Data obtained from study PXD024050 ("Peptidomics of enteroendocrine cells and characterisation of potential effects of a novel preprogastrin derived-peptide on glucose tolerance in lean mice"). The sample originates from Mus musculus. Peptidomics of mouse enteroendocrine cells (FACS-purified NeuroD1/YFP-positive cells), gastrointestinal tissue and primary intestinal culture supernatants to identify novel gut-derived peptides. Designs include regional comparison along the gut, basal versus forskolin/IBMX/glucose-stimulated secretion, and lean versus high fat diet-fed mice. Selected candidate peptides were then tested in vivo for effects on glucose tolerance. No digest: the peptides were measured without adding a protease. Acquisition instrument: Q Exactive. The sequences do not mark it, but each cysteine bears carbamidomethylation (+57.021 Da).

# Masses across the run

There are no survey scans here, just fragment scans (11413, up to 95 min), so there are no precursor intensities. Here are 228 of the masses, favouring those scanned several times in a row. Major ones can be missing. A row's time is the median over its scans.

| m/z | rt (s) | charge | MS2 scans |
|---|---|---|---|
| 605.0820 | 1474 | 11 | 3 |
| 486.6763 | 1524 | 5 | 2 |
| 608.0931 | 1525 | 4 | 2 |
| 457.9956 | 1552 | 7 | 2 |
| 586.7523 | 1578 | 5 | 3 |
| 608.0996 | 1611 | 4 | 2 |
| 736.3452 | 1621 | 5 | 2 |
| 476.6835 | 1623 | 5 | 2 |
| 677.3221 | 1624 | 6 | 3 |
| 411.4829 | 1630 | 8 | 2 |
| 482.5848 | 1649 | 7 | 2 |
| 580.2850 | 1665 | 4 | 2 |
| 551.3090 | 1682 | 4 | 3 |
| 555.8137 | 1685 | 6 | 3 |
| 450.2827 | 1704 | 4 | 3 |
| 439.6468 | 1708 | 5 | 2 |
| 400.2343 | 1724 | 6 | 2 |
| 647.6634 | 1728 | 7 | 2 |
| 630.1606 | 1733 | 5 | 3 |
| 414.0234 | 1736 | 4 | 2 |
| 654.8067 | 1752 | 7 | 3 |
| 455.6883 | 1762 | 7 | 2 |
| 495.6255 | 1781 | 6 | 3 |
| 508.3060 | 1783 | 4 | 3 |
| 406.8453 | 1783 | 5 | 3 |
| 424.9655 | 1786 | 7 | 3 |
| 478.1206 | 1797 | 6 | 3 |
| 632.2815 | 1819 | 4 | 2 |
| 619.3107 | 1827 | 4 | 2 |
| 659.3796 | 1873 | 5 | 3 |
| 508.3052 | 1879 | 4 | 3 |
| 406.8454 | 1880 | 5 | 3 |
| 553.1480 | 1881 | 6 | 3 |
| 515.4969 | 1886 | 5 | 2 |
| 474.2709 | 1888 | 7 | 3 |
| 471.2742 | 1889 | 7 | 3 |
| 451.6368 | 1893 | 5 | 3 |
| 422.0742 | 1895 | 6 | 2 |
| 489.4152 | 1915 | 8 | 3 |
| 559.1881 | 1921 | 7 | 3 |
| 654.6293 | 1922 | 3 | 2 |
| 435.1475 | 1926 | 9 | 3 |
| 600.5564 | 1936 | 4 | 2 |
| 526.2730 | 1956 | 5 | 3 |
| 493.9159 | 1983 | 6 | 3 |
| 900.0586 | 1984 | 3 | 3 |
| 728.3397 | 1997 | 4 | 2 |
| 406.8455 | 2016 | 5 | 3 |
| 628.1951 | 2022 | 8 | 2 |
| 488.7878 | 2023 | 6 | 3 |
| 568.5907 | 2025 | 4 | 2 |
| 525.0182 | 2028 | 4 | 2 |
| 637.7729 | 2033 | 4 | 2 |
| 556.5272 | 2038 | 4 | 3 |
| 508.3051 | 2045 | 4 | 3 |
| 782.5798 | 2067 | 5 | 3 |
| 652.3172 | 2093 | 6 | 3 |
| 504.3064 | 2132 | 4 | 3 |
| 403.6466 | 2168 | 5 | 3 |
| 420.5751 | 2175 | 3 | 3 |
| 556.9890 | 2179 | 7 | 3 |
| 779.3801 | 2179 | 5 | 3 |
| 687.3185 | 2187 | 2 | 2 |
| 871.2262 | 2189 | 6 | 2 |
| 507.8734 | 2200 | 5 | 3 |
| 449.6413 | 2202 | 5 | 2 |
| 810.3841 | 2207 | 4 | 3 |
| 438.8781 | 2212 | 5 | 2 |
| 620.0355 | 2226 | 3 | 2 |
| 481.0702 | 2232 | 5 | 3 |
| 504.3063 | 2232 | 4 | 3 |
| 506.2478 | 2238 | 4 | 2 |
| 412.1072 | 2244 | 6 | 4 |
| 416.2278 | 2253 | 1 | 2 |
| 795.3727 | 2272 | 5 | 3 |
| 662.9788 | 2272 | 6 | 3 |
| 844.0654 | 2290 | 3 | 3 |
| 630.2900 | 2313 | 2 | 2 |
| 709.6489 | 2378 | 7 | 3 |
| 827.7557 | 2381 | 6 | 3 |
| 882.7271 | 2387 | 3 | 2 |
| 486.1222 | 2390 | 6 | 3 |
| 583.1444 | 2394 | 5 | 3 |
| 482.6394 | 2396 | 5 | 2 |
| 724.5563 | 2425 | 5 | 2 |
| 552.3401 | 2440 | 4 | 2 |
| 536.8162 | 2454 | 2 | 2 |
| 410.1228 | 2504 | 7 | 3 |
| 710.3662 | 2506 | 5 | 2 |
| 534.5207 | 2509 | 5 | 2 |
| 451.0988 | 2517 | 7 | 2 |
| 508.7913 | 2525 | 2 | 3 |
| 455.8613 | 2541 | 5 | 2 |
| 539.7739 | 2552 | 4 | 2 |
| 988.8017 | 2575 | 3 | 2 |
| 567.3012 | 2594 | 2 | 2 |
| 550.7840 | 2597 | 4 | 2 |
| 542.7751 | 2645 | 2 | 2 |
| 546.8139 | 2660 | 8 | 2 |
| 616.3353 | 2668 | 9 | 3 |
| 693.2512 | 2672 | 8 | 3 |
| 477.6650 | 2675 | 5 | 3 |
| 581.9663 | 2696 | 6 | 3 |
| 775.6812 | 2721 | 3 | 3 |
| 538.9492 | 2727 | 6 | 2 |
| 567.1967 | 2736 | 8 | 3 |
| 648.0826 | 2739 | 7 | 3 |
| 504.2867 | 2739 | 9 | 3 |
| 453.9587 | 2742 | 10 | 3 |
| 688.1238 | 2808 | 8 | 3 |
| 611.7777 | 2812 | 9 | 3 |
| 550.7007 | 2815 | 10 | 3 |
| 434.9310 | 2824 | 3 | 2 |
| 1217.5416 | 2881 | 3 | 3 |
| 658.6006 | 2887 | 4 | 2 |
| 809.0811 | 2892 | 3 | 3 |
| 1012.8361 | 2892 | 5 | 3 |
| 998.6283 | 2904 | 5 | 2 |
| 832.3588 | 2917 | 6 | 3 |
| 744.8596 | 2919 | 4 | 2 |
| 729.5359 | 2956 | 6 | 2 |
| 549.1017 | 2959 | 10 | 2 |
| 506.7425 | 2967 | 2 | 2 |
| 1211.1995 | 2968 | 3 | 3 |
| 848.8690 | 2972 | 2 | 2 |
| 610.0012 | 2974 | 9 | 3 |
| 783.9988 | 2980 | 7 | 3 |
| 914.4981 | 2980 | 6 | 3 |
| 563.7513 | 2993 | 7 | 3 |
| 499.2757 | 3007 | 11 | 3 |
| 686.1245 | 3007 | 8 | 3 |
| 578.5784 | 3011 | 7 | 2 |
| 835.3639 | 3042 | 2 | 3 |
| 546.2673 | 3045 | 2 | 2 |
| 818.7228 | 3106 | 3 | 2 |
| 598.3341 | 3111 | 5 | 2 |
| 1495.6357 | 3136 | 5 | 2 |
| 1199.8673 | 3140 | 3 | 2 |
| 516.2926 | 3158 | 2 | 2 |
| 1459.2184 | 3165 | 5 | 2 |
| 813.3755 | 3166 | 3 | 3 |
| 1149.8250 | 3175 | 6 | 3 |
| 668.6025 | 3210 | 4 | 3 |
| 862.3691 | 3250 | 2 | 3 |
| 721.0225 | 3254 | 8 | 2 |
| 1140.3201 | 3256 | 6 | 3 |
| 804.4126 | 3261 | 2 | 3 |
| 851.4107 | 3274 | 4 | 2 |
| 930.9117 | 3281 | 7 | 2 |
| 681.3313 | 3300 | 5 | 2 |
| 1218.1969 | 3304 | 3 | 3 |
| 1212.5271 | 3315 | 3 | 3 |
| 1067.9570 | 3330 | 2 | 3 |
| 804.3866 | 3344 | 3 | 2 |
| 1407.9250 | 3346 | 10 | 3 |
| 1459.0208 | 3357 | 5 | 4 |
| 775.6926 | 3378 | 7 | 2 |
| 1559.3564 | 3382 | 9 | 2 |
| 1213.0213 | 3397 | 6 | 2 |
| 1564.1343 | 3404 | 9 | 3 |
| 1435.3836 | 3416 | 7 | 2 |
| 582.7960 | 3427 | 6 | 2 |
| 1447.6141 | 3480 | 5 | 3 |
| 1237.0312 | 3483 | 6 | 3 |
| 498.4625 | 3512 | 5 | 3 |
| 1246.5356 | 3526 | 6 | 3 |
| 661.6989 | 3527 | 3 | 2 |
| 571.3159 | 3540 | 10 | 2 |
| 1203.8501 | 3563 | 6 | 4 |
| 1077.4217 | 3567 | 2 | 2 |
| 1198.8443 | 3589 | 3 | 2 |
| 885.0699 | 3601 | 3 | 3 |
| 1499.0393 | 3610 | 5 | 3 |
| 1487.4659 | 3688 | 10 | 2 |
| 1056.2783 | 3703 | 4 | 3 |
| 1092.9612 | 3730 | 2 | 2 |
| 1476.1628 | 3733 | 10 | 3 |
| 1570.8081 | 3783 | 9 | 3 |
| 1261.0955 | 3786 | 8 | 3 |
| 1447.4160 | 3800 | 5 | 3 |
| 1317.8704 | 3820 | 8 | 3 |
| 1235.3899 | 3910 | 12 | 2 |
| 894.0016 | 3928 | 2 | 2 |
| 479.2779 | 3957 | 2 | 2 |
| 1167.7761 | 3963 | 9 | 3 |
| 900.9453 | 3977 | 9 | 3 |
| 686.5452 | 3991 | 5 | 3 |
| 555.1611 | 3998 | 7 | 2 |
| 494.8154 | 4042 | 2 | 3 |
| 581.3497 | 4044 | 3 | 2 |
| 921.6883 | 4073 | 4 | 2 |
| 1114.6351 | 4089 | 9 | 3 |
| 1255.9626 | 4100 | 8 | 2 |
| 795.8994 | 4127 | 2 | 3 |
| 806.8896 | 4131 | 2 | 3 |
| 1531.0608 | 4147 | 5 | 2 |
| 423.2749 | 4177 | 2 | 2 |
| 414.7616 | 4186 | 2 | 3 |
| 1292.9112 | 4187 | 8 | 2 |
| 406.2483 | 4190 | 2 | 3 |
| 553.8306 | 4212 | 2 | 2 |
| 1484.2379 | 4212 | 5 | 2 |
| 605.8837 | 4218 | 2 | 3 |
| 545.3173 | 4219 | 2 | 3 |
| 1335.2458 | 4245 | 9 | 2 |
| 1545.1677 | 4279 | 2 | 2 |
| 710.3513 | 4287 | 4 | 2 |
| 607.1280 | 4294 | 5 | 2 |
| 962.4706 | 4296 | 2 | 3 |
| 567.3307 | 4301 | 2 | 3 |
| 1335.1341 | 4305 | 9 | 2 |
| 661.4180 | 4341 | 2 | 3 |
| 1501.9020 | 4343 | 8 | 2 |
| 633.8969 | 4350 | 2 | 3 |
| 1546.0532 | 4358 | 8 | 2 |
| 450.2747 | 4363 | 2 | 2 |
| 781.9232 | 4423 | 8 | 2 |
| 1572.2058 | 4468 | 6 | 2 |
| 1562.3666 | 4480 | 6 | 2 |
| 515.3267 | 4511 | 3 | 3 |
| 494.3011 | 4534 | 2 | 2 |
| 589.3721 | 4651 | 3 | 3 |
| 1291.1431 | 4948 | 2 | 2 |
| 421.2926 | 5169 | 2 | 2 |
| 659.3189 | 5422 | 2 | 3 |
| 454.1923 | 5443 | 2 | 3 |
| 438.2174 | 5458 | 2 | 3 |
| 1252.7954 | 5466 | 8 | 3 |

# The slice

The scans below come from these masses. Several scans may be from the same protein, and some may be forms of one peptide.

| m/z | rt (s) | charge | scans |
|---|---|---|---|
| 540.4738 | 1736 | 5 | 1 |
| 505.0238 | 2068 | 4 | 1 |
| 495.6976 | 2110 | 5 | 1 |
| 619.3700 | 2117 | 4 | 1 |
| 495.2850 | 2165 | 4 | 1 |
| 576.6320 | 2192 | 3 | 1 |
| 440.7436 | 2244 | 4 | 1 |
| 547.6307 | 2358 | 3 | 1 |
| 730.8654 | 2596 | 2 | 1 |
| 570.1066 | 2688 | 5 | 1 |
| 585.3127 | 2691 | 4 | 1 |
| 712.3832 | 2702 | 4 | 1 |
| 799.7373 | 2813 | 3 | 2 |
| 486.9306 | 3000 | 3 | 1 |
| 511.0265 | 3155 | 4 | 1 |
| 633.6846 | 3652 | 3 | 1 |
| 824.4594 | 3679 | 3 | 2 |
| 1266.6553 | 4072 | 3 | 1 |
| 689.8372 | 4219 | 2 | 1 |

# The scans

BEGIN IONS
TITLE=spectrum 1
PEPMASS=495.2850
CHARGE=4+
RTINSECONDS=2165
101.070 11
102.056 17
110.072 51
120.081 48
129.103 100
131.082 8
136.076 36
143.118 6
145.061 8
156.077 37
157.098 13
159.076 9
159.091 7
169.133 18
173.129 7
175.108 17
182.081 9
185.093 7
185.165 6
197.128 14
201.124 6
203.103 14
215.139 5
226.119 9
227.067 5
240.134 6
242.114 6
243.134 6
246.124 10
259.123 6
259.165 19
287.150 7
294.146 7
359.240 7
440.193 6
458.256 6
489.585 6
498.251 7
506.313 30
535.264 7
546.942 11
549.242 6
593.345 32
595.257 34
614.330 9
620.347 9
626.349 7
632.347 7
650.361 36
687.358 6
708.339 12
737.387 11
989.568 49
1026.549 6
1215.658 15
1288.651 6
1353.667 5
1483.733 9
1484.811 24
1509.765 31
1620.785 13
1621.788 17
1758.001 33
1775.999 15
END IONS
Proposed peptide: TTGVLKQTKGVGASGSFRLA
Assignment confidence: 90%
From: Histone H1.0 (H1-0, P10922)
Peak annotations:
359.240 y_3
506.313 y_4
593.345 y_5
650.361 y_6
737.387 y_7
626.349 y_19+++
203.103 b_2
1775.999 b_18
632.347 y_6-H2O
185.093 b_2-H2O
242.114 b_3-H2O
1758.001 b_18-H2O
175.108 a_2
101.070 imm(Q)
120.081 imm(F)

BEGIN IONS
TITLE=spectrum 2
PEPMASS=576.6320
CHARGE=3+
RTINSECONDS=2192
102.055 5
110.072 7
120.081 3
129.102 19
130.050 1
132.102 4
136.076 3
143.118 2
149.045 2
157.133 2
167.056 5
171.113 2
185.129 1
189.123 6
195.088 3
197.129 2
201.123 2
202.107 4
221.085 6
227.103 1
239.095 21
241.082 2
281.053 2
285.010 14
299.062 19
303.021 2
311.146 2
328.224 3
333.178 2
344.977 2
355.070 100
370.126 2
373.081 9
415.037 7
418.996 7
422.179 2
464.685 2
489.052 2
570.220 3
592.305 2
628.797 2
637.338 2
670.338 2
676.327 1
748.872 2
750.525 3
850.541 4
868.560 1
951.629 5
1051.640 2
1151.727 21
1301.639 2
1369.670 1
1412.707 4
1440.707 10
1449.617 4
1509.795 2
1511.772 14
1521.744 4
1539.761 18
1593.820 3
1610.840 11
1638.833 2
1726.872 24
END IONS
Proposed peptide: THSEDDKDLSKIAVVA
Assignment confidence: 90%
From: Amphiregulin (Areg, P31955)
Peak annotations:
189.123 y_2
570.220 b_5
464.685 b_8++
628.797 b_11++
1369.670 b_12
1440.707 b_13
1539.761 b_14
1638.833 b_15
171.113 y_2-H2O
676.327 b_12-H2O++
1521.744 b_14-H2O
1412.707 a_13
1511.772 a_14
1610.840 a_15
102.055 imm(E)
110.072 imm(H)

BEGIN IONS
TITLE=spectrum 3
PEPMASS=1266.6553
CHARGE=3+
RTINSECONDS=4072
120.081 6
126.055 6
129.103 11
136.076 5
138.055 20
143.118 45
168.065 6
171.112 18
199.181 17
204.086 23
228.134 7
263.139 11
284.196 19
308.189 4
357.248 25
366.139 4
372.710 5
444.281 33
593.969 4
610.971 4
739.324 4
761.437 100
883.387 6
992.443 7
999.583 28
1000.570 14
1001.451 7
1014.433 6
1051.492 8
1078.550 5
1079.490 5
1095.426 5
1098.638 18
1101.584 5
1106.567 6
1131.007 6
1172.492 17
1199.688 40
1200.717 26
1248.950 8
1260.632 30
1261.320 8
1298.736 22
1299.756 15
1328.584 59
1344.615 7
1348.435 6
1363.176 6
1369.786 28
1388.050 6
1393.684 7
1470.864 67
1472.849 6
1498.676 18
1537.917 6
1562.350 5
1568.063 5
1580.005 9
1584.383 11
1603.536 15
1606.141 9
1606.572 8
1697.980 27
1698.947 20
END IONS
Proposed peptide: not identified

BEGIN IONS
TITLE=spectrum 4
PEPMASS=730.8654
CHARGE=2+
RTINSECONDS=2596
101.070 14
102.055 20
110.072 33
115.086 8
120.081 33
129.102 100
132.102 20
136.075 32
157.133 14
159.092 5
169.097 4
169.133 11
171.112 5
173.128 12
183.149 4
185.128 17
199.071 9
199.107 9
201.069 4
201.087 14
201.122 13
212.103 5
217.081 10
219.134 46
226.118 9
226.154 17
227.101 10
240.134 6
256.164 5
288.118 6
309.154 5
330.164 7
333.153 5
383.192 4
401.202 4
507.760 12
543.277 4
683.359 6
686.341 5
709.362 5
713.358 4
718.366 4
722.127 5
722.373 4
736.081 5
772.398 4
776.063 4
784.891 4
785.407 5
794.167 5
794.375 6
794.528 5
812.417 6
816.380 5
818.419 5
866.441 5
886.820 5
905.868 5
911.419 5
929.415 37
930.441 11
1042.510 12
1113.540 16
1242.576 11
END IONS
Proposed peptide: LGKDTNGENIAESL
Assignment confidence: 99%
From: Staphylococcal nuclease domain-containing protein 1 (Snd1, Q78PY7)
Peak annotations:
132.102 y_1
219.134 y_2
171.112 b_2
686.341 b_7
929.415 b_9
1042.510 b_10
1113.540 b_11
1242.576 b_12
201.122 y_2-H2O
330.164 y_3-H2O
401.202 y_4-H2O
911.419 b_9-H2O
288.118 int. AES
102.055 imm(E)

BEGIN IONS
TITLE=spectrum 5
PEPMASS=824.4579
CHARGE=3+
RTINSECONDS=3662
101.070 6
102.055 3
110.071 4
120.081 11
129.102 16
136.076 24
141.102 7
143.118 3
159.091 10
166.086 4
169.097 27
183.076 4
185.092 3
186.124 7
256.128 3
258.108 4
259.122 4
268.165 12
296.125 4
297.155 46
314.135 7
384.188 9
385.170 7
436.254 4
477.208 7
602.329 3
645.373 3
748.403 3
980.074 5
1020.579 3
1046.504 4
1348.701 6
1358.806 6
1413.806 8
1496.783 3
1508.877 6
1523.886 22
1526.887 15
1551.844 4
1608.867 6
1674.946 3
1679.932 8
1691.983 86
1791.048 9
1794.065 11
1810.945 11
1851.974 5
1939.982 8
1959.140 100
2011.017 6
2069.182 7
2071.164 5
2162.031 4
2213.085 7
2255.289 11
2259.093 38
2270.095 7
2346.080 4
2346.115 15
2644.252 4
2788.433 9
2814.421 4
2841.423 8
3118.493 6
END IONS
Proposed peptide: [Acetyl]-SSPAQPAVPAPLADLKIQHTKIF
Assignment confidence: 90%
From: Aldehyde dehydrogenase 1A1 (Aldh1a1, P24549)
Peak annotations:
166.086 y_1
645.373 y_5
1523.886 y_13
1691.983 y_15
1791.048 y_16
1959.140 y_18
980.074 y_18++
2255.289 y_21
314.135 b_3
385.170 b_4
1674.946 y_15-NH3
2069.182 y_19-H2O
296.125 b_3-H2O
102.055 a_1
141.102 int. PA-CO
169.097 int. PA
185.092 int. SP
256.128 int. SPA
268.165 int. PAV
297.155 int. PAQ
384.188 int. SPAQ
436.254 int. PAVPA
101.070 imm(Q)
110.071 imm(H)
120.081 imm(F)

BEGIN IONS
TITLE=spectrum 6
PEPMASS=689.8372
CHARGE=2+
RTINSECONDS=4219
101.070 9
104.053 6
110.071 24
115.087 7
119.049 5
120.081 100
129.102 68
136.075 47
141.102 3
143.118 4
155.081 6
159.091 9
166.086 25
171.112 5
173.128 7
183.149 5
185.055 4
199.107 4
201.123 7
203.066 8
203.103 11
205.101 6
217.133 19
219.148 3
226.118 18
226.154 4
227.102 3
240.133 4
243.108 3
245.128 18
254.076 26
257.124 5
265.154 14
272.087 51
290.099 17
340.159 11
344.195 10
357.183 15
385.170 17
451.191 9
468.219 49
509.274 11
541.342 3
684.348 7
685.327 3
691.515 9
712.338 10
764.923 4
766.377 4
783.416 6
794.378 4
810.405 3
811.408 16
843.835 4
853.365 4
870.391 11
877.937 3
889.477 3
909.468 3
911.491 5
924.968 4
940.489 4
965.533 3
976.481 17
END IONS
Proposed peptide: DSSLPQNQPFVF
Assignment confidence: 99%
From: Peptidyl-prolyl cis-trans isomerase FKBP2 (Fkbp2, P45878)
Peak annotations:
166.086 y_1
265.154 y_2
509.274 y_4
976.481 y_8
203.066 b_2
290.099 b_3
870.391 b_8
185.055 b_2-H2O
272.087 b_3-H2O
385.170 b_4-H2O
853.365 b_8-NH3
340.159 int. PQN
344.195 int. PFV
468.219 int. PQNQ
712.338 int. PQNQPF
101.070 imm(Q)
120.081 imm(F)

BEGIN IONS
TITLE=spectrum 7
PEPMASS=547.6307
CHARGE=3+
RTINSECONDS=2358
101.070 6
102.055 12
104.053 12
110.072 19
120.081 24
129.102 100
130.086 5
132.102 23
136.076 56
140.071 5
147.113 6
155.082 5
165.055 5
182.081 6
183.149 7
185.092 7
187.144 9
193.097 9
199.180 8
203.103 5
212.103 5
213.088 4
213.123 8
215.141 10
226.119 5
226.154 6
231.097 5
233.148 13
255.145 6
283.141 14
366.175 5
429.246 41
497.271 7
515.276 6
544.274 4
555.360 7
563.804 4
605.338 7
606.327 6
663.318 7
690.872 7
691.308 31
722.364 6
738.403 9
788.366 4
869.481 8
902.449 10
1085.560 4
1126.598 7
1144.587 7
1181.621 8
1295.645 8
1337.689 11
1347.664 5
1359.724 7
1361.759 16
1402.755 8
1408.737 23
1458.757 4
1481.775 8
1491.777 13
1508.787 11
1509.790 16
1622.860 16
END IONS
Proposed peptide: GYGERGAPPKIPGGATL
Assignment confidence: 90%
From: Peptidyl-prolyl cis-trans isomerase FKBP2 (Fkbp2, P45878)
Peak annotations:
132.102 y_1
233.148 y_2
515.276 y_6
691.308 b_7
788.366 b_8
1126.598 b_11
563.804 b_11++
1337.689 b_14
1408.737 b_15
1509.790 b_16
215.141 y_2-H2O
497.271 y_6-H2O
1402.755 y_15-H2O
1491.777 b_16-H2O
193.097 a_2
663.318 a_7
1481.775 a_16
212.103 int. PGG
226.119 int. GAP
283.141 int. PGGA
102.055 imm(E)
136.076 imm(Y)

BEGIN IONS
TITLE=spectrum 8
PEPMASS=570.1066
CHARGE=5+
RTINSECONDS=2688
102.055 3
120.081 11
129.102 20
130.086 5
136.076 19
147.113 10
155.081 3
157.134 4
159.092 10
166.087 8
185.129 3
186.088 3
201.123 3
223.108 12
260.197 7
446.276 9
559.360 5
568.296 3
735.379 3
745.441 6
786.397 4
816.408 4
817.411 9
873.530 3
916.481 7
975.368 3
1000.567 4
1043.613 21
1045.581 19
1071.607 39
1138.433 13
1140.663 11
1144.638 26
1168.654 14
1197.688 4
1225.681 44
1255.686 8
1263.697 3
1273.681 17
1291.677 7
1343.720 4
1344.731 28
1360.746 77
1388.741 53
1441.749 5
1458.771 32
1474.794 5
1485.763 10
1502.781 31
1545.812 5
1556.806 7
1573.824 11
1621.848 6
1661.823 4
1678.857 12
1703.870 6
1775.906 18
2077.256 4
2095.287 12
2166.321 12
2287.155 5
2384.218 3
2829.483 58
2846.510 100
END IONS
Proposed peptide: RELPGRKYAPGYNAEVGDKWIWLK
Assignment confidence: 99%
From: NADH dehydrogenase [ubiquinone] 1 alpha subcomplex subunit 10, mitochondrial (Ndufa10, Q99LC3)
Peak annotations:
147.113 y_1
260.197 y_2
446.276 y_3
559.360 y_4
745.441 y_5
873.530 y_6
1045.581 y_8
1273.681 y_10
1344.731 y_11
1458.771 y_12
1621.848 y_13
1678.857 y_14
1775.906 y_15
1000.567 b_8
1071.607 b_9
1168.654 b_10
1225.681 b_11
1388.741 b_12
1502.781 b_13
1573.824 b_14
568.296 b_15+++
129.102 y_1-H2O
130.086 y_1-NH3
1255.686 y_10-H2O
1441.749 y_12-NH3
1661.823 y_14-NH3
1485.763 b_13-NH3
1556.806 b_14-NH3
2384.218 b_21-NH3
1043.613 a_9
1140.663 a_10
1197.688 a_11
1360.746 a_12
1474.794 a_13
2846.510 parent
155.081 int. PG
186.088 int. NA
102.055 imm(E)
136.076 imm(Y)
159.092 imm(W)

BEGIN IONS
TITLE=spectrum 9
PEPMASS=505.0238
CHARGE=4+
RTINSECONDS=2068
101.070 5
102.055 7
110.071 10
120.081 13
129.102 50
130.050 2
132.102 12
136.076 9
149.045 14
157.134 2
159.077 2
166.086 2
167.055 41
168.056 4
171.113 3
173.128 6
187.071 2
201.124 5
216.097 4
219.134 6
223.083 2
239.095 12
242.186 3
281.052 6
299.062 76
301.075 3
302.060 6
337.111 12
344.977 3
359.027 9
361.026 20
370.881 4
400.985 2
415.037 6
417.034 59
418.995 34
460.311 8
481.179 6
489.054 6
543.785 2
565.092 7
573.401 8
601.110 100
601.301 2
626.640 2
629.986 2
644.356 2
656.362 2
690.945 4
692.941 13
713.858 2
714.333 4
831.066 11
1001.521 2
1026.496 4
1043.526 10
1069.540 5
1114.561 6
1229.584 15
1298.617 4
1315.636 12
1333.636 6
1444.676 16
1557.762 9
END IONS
Proposed peptide: KSHYKVGENADSQIKLSI
Assignment confidence: 90%
From: Histone H1.0 (H1-0, P10922)
Peak annotations:
132.102 y_1
219.134 y_2
460.311 y_4
573.401 y_5
644.356 b_5
1043.526 b_9
1114.561 b_10
1229.584 b_11
1444.676 b_13
1557.762 b_14
201.124 y_2-H2O
1026.496 b_9-NH3
1298.617 b_12-H2O
714.333 b_13-NH3++
101.070 imm(Q)
102.055 imm(E)
110.071 imm(H)
136.076 imm(Y)

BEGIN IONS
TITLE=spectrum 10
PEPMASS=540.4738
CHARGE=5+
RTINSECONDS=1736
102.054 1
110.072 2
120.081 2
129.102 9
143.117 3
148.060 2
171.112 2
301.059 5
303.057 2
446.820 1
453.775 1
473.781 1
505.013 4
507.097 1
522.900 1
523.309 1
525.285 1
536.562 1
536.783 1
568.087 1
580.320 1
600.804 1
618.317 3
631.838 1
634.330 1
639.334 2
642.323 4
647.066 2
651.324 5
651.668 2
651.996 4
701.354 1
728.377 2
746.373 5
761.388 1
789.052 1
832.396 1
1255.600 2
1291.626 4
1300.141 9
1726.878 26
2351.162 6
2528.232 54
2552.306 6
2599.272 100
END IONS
Proposed peptide: VAEGLATRREGMRANNPEQNRLSE
Assignment confidence: 90%
From: Staphylococcal nuclease domain-containing protein 1 (Snd1, Q78PY7)
Peak annotations:
148.060 y_1
618.317 y_5
746.373 y_6
2528.232 y_22
2599.272 y_23
1300.141 y_23++
171.112 b_2
1726.878 b_16
651.668 b_18+++
2351.162 b_21
728.377 y_6-H2O
1255.600 y_22-H2O++
1291.626 y_23-NH3++
143.117 a_2
102.054 imm(E)

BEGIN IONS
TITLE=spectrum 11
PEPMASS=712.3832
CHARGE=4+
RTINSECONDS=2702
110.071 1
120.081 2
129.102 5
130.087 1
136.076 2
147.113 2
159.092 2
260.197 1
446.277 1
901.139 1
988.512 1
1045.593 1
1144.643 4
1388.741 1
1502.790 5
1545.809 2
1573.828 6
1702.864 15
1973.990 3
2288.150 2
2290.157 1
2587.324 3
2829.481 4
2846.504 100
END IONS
The same neutral mass as scan 8, at another charge and at about the same time. The peaks in common include scan 8's b_12, b_13, b_14, y_1, y_2, y_3 and y_8.
Proposed peptide: RELPGRKYAPGYNAEVGDKWIWLK
Assignment confidence: 90%
From: NADH dehydrogenase [ubiquinone] 1 alpha subcomplex subunit 10, mitochondrial (Ndufa10, Q99LC3)
Peak annotations:
147.113 y_1
260.197 y_2
446.277 y_3
1045.593 y_8
1144.643 y_9
1388.741 b_12
1502.790 b_13
1573.828 b_14
1702.864 b_15
1973.990 b_18
2288.150 b_20
2587.324 b_22
129.102 y_1-H2O
130.087 y_1-NH3
2846.504 parent
136.076 imm(Y)
159.092 imm(W)

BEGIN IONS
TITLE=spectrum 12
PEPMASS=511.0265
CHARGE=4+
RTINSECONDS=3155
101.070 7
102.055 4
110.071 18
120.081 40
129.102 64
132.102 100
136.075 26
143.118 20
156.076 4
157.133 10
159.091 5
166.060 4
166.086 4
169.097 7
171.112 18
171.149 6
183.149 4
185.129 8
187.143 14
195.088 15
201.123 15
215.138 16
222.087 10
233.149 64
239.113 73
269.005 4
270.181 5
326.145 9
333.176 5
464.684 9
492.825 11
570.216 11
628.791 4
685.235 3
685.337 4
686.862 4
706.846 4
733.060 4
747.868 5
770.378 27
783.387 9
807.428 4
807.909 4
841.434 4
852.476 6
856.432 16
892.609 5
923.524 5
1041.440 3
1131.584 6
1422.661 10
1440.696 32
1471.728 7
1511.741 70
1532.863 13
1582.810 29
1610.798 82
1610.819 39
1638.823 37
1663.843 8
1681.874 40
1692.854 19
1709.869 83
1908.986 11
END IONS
Relative to scan 2, the neutral mass is about 313.20 Da heavier. Shared peaks include scan 2's b_5, b_8++, b_11++, b_13 and b_15.
Proposed peptide: THSEDDKDLSKIAVVAVTI
Assignment confidence: 99%
From: Amphiregulin (Areg, P31955)
Peak annotations:
132.102 y_1
233.149 y_2
239.113 b_2
326.145 b_3
570.216 b_5
685.235 b_6
464.684 b_8++
1041.440 b_9
628.791 b_11++
685.337 b_12++
1440.696 b_13
770.378 b_14++
1638.823 b_15
1709.869 b_16
215.138 y_2-H2O
1692.854 b_16-NH3
1681.874 a_16
143.118 int. AV-CO
157.133 int. IA-CO
171.112 int. AV
185.129 int. IA
201.123 int. LS
270.181 int. AVV
102.055 imm(E)
110.071 imm(H)

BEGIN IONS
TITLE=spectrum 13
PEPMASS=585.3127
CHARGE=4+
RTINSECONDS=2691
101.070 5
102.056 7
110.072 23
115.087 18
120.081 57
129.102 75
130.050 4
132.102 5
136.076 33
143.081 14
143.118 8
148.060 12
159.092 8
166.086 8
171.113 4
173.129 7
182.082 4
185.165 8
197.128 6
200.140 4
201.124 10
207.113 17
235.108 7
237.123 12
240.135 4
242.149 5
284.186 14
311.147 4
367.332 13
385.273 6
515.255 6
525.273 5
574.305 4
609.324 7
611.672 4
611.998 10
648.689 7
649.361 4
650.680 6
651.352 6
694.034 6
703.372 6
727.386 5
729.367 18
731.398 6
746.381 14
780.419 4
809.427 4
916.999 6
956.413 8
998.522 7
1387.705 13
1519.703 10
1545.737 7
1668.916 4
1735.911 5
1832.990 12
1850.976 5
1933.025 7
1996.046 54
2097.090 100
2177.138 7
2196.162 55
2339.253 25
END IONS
Proposed peptide: AAVTYSKPRLATFWHYAKVE
Assignment confidence: 90%
From: ATP synthase F(0) complex subunit g, mitochondrial (Atp5mg, Q9CPQ8)
Peak annotations:
148.060 y_1
609.324 y_5
746.381 y_6
809.427 y_13++
1832.990 y_15
916.999 y_15++
611.672 y_15+++
1996.046 y_16
998.522 y_16++
2097.090 y_17
2196.162 y_18
143.081 b_2
242.149 b_3
130.050 y_1-H2O
729.367 y_6-NH3
703.372 b_7-H2O
115.087 a_2
143.118 int. AV-CO
171.113 int. AV
173.129 int. VT-CO
200.140 int. AK
201.124 int. VT
207.113 int. YA-CO
235.108 int. YA
102.056 imm(E)
110.072 imm(H)
120.081 imm(F)
136.076 imm(Y)
159.092 imm(W)

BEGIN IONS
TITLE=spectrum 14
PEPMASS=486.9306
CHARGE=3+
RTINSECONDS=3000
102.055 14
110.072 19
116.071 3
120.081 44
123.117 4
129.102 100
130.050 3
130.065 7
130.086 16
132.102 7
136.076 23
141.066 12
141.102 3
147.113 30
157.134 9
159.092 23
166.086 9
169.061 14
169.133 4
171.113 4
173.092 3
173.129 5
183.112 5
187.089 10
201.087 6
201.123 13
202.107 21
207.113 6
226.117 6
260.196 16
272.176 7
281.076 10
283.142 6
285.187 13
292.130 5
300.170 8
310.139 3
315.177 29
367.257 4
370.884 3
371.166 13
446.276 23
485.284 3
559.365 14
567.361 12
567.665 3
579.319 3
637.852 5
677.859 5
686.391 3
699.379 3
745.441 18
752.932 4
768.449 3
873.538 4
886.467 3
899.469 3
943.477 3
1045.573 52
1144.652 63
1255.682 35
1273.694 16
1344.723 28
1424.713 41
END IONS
Relative to scan 8, this peptide measures about 1387.73 Da lighter. The peaks in common include that scan's y_2, y_3, y_4, y_5, y_6, y_8, y_10 and y_11.
Proposed peptide: NAEVGDKWIWLK
Assignment confidence: 99%
From: NADH dehydrogenase [ubiquinone] 1 alpha subcomplex subunit 10, mitochondrial (Ndufa10, Q99LC3)
Peak annotations:
147.113 y_1
260.196 y_2
446.276 y_3
559.365 y_4
745.441 y_5
873.538 y_6
1045.573 y_8
1144.652 y_9
1273.694 y_10
1344.723 y_11
129.102 y_1-H2O
130.086 y_1-NH3
1255.682 y_10-H2O
169.061 b_2-NH3
102.055 imm(E)
159.092 imm(W)

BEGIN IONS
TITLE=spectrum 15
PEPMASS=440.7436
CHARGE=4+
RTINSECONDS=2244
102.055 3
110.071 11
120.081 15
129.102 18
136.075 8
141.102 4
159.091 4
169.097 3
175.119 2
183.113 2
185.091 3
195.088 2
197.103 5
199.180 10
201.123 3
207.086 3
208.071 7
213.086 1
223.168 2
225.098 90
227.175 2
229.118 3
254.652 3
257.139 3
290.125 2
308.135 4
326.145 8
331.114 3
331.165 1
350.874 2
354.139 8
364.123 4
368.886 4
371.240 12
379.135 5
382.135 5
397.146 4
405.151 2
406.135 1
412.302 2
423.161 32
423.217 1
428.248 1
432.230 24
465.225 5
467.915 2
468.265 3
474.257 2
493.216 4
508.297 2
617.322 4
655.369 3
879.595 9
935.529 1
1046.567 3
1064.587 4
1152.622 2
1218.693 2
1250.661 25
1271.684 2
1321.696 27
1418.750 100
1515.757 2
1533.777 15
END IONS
Proposed peptide: LLDPAWEKQQRKTF
Assignment confidence: 90%
From: Alpha-actinin-1 (Actn1, Q7TPR4) (or a close relative)
Peak annotations:
1064.587 y_8
1250.661 y_9
1321.696 y_10
1418.750 y_11
1533.777 y_12
227.175 b_2
1046.567 y_8-H2O
617.322 y_9-NH3++
1515.757 y_12-H2O
199.180 a_2
102.055 imm(E)
120.081 imm(F)
159.091 imm(W)

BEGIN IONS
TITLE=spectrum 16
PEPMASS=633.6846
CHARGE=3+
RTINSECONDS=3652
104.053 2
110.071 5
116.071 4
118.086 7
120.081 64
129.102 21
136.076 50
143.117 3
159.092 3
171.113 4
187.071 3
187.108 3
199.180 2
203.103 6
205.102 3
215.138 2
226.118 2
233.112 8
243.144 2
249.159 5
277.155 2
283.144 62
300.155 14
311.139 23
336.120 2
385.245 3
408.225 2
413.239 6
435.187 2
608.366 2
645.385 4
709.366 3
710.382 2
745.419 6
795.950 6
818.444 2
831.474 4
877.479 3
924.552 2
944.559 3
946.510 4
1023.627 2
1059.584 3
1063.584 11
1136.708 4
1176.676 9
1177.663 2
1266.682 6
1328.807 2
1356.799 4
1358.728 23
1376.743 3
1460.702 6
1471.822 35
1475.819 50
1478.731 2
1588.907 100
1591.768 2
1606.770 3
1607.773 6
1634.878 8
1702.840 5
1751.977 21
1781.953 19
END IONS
Proposed peptide: FYIGEIIGKRGIVGYDV
Assignment confidence: 99%
From: ATP synthase F(0) complex subunit g, mitochondrial (Atp5mg, Q9CPQ8)
Peak annotations:
118.086 y_1
233.112 y_2
1063.584 y_10
1176.676 y_11
645.385 y_12++
1475.819 y_14
1588.907 y_15
1751.977 y_16
311.139 b_2
1177.663 b_10
1781.953 b_16
435.187 y_4-H2O
818.444 b_7-H2O
283.144 a_2
143.117 int. IG-CO
171.113 int. IG
187.071 int. GE
249.159 int. YI-CO
277.155 int. YI
300.155 int. IGE
336.120 int. GYD
413.239 int. IGEI
120.081 imm(F)
136.076 imm(Y)

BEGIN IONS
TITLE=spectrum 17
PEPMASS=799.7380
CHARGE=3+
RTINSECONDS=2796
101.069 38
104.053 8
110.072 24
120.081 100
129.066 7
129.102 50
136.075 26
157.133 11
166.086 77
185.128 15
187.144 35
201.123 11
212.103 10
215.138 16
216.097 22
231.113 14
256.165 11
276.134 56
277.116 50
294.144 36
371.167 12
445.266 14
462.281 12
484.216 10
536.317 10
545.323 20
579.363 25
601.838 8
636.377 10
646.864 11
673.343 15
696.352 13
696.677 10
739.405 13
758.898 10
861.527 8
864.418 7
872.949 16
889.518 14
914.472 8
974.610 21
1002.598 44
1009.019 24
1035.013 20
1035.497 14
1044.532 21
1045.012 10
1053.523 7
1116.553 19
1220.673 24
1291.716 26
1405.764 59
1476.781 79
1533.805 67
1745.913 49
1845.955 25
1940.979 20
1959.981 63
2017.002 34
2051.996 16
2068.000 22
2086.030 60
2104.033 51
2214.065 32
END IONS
Proposed peptide: TLKHVGPGVLSMANAGPNTNGSQF
Assignment confidence: 99%
From: Peptidyl-prolyl cis-trans isomerase F, mitochondrial (Ppif, Q99KR7)
Peak annotations:
166.086 y_1
294.144 y_2
215.138 b_2
579.363 b_5
636.377 b_6
889.518 b_9
445.266 b_9++
1002.598 b_10
545.323 b_11++
1220.673 b_12
1291.716 b_13
1405.764 b_14
1476.781 b_15
1533.805 b_16
872.949 b_18++
1845.955 b_19
1959.981 b_20
2017.002 b_21
1009.019 b_21++
2104.033 b_22
1116.553 b_23++
276.134 y_2-H2O
277.116 y_2-NH3
462.281 b_4-H2O
536.317 b_11-H2O++
601.838 b_12-H2O++
758.898 b_16-NH3++
914.472 b_19-H2O++
2086.030 b_22-H2O
2214.065 b_23-H2O
187.144 a_2
861.527 a_9
974.610 a_10
129.066 int. AG
201.123 int. LS
212.103 int. PN
216.097 int. NT
101.069 imm(Q)
104.053 imm(M)
110.072 imm(H)
120.081 imm(F)

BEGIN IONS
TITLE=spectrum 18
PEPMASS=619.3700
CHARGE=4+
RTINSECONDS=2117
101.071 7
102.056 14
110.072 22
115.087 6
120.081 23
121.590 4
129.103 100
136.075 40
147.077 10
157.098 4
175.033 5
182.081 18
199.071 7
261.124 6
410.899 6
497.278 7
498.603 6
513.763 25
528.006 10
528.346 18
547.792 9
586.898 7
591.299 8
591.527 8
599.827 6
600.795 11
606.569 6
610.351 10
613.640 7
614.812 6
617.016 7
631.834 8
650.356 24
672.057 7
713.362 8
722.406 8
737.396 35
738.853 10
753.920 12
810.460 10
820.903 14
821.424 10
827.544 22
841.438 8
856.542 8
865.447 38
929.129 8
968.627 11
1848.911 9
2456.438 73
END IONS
Proposed peptide: KRLVTTGVLKQTKGVGASGSFRLA
Assignment confidence: 60%
From: Histone H1.0 (H1-0, P10922), if the peptide is right
Peak annotations:
650.356 y_6
737.396 y_7
865.447 y_9
753.920 y_15++
810.460 y_16++
968.627 b_9
101.071 imm(Q)
120.081 imm(F)

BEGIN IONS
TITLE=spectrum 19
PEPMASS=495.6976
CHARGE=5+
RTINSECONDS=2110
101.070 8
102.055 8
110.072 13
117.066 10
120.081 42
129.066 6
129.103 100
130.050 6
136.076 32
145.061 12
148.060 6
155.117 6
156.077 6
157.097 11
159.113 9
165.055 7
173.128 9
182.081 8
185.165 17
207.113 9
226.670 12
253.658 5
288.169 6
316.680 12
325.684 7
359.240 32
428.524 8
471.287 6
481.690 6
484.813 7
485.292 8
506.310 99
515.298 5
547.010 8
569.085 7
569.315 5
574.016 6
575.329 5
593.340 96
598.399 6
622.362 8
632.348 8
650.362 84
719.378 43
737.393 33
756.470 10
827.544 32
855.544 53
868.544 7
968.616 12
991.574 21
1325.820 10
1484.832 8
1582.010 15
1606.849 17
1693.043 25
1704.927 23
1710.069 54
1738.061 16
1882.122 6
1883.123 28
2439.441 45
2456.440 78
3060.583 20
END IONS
Compared with scan 1, this peptide measures about 496.34 Da heavier. Shared peaks include scan 1's y_3, y_4, y_5, y_6 and y_7.
Proposed peptide: KRLVTTGVLKQTKGVGASGSFRLA
Assignment confidence: 90%
From: Histone H1.0 (H1-0, P10922)
Peak annotations:
359.240 y_3
506.310 y_4
253.658 y_4++
593.340 y_5
650.362 y_6
325.684 y_6++
737.393 y_7
575.329 y_12++
598.399 b_5
756.470 b_7
855.544 b_8
968.616 b_9
484.813 b_9++
1325.820 b_12
1738.061 b_17
1882.122 b_19
288.169 y_5-H2O++
632.348 y_6-H2O
316.680 y_6-H2O++
719.378 y_7-H2O
827.544 a_8
1710.069 a_17
117.066 int. SG-CO
129.066 int. GA
129.103 int. GV-CO
145.061 int. SG
157.097 int. GV
101.070 imm(Q)
120.081 imm(F)

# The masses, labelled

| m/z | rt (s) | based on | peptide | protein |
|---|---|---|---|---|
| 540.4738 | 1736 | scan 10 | VAEGLATRREGMRANNPEQNRLSE | Snd1 |
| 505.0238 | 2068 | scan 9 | KSHYKVGENADSQIKLSI | H1-0 |
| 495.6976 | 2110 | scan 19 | KRLVTTGVLKQTKGVGASGSFRLA | H1-0 |
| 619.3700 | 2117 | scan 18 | KRLVTTGVLKQTKGVGASGSFRLA (uncertain) | H1-0, if the peptide is right |
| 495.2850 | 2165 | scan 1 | TTGVLKQTKGVGASGSFRLA | H1-0 |
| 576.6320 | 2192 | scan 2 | THSEDDKDLSKIAVVA | Areg |
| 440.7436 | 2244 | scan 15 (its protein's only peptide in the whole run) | LLDPAWEKQQRKTF | Actn1 (or a close relative) (rests on one peptide) |
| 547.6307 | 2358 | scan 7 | GYGERGAPPKIPGGATL | Fkbp2 |
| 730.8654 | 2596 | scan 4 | LGKDTNGENIAESL | Snd1 |
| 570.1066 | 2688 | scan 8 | RELPGRKYAPGYNAEVGDKWIWLK | Ndufa10 |
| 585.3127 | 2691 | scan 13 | AAVTYSKPRLATFWHYAKVE | Atp5mg |
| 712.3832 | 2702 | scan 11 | RELPGRKYAPGYNAEVGDKWIWLK | Ndufa10 |
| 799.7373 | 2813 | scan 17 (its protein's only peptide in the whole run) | TLKHVGPGVLSMANAGPNTNGSQF | Ppif (rests on one peptide) |
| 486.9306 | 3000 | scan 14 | NAEVGDKWIWLK | Ndufa10 |
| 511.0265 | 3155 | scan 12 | THSEDDKDLSKIAVVAVTI | Areg |
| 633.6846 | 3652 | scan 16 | FYIGEIIGKRGIVGYDV | Atp5mg |
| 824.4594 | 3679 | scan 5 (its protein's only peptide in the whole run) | [Acetyl]-SSPAQPAVPAPLADLKIQHTKIF | Aldh1a1 (rests on one peptide) |
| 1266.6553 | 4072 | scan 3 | no label | - |
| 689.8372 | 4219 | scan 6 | DSSLPQNQPFVF | Fkbp2 |

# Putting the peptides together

- Scans 1, 9 and 19: 3 peptides of Histone H1.0 (H1-0, P10922). These scans cover residues 55-96 of its 194 residues. Scan 18 may belong here too.
- Scans 2 and 12: 2 peptides of Amphiregulin (Areg, P31955). These scans cover residues 181-199 of its 248 residues.
- Scans 4 and 10: 2 peptides of Staphylococcal nuclease domain-containing protein 1 (Snd1, Q78PY7). These scans cover residues 114-151 of its 910 residues.
- Scans 6 and 7: 2 peptides of Peptidyl-prolyl cis-trans isomerase FKBP2 (Fkbp2, P45878). These scans cover residues 65-76 and 109-125 of its 140 residues.
- Scans 8, 11 and 14: 2 peptides of NADH dehydrogenase [ubiquinone] 1 alpha subcomplex subunit 10, mitochondrial (Ndufa10, Q99LC3). These scans cover residues 332-355 of its 355 residues.
- Scans 13 and 16: 2 peptides of ATP synthase F(0) complex subunit g, mitochondrial (Atp5mg, Q9CPQ8). These scans cover residues 18-37 and 87-103 of its 103 residues.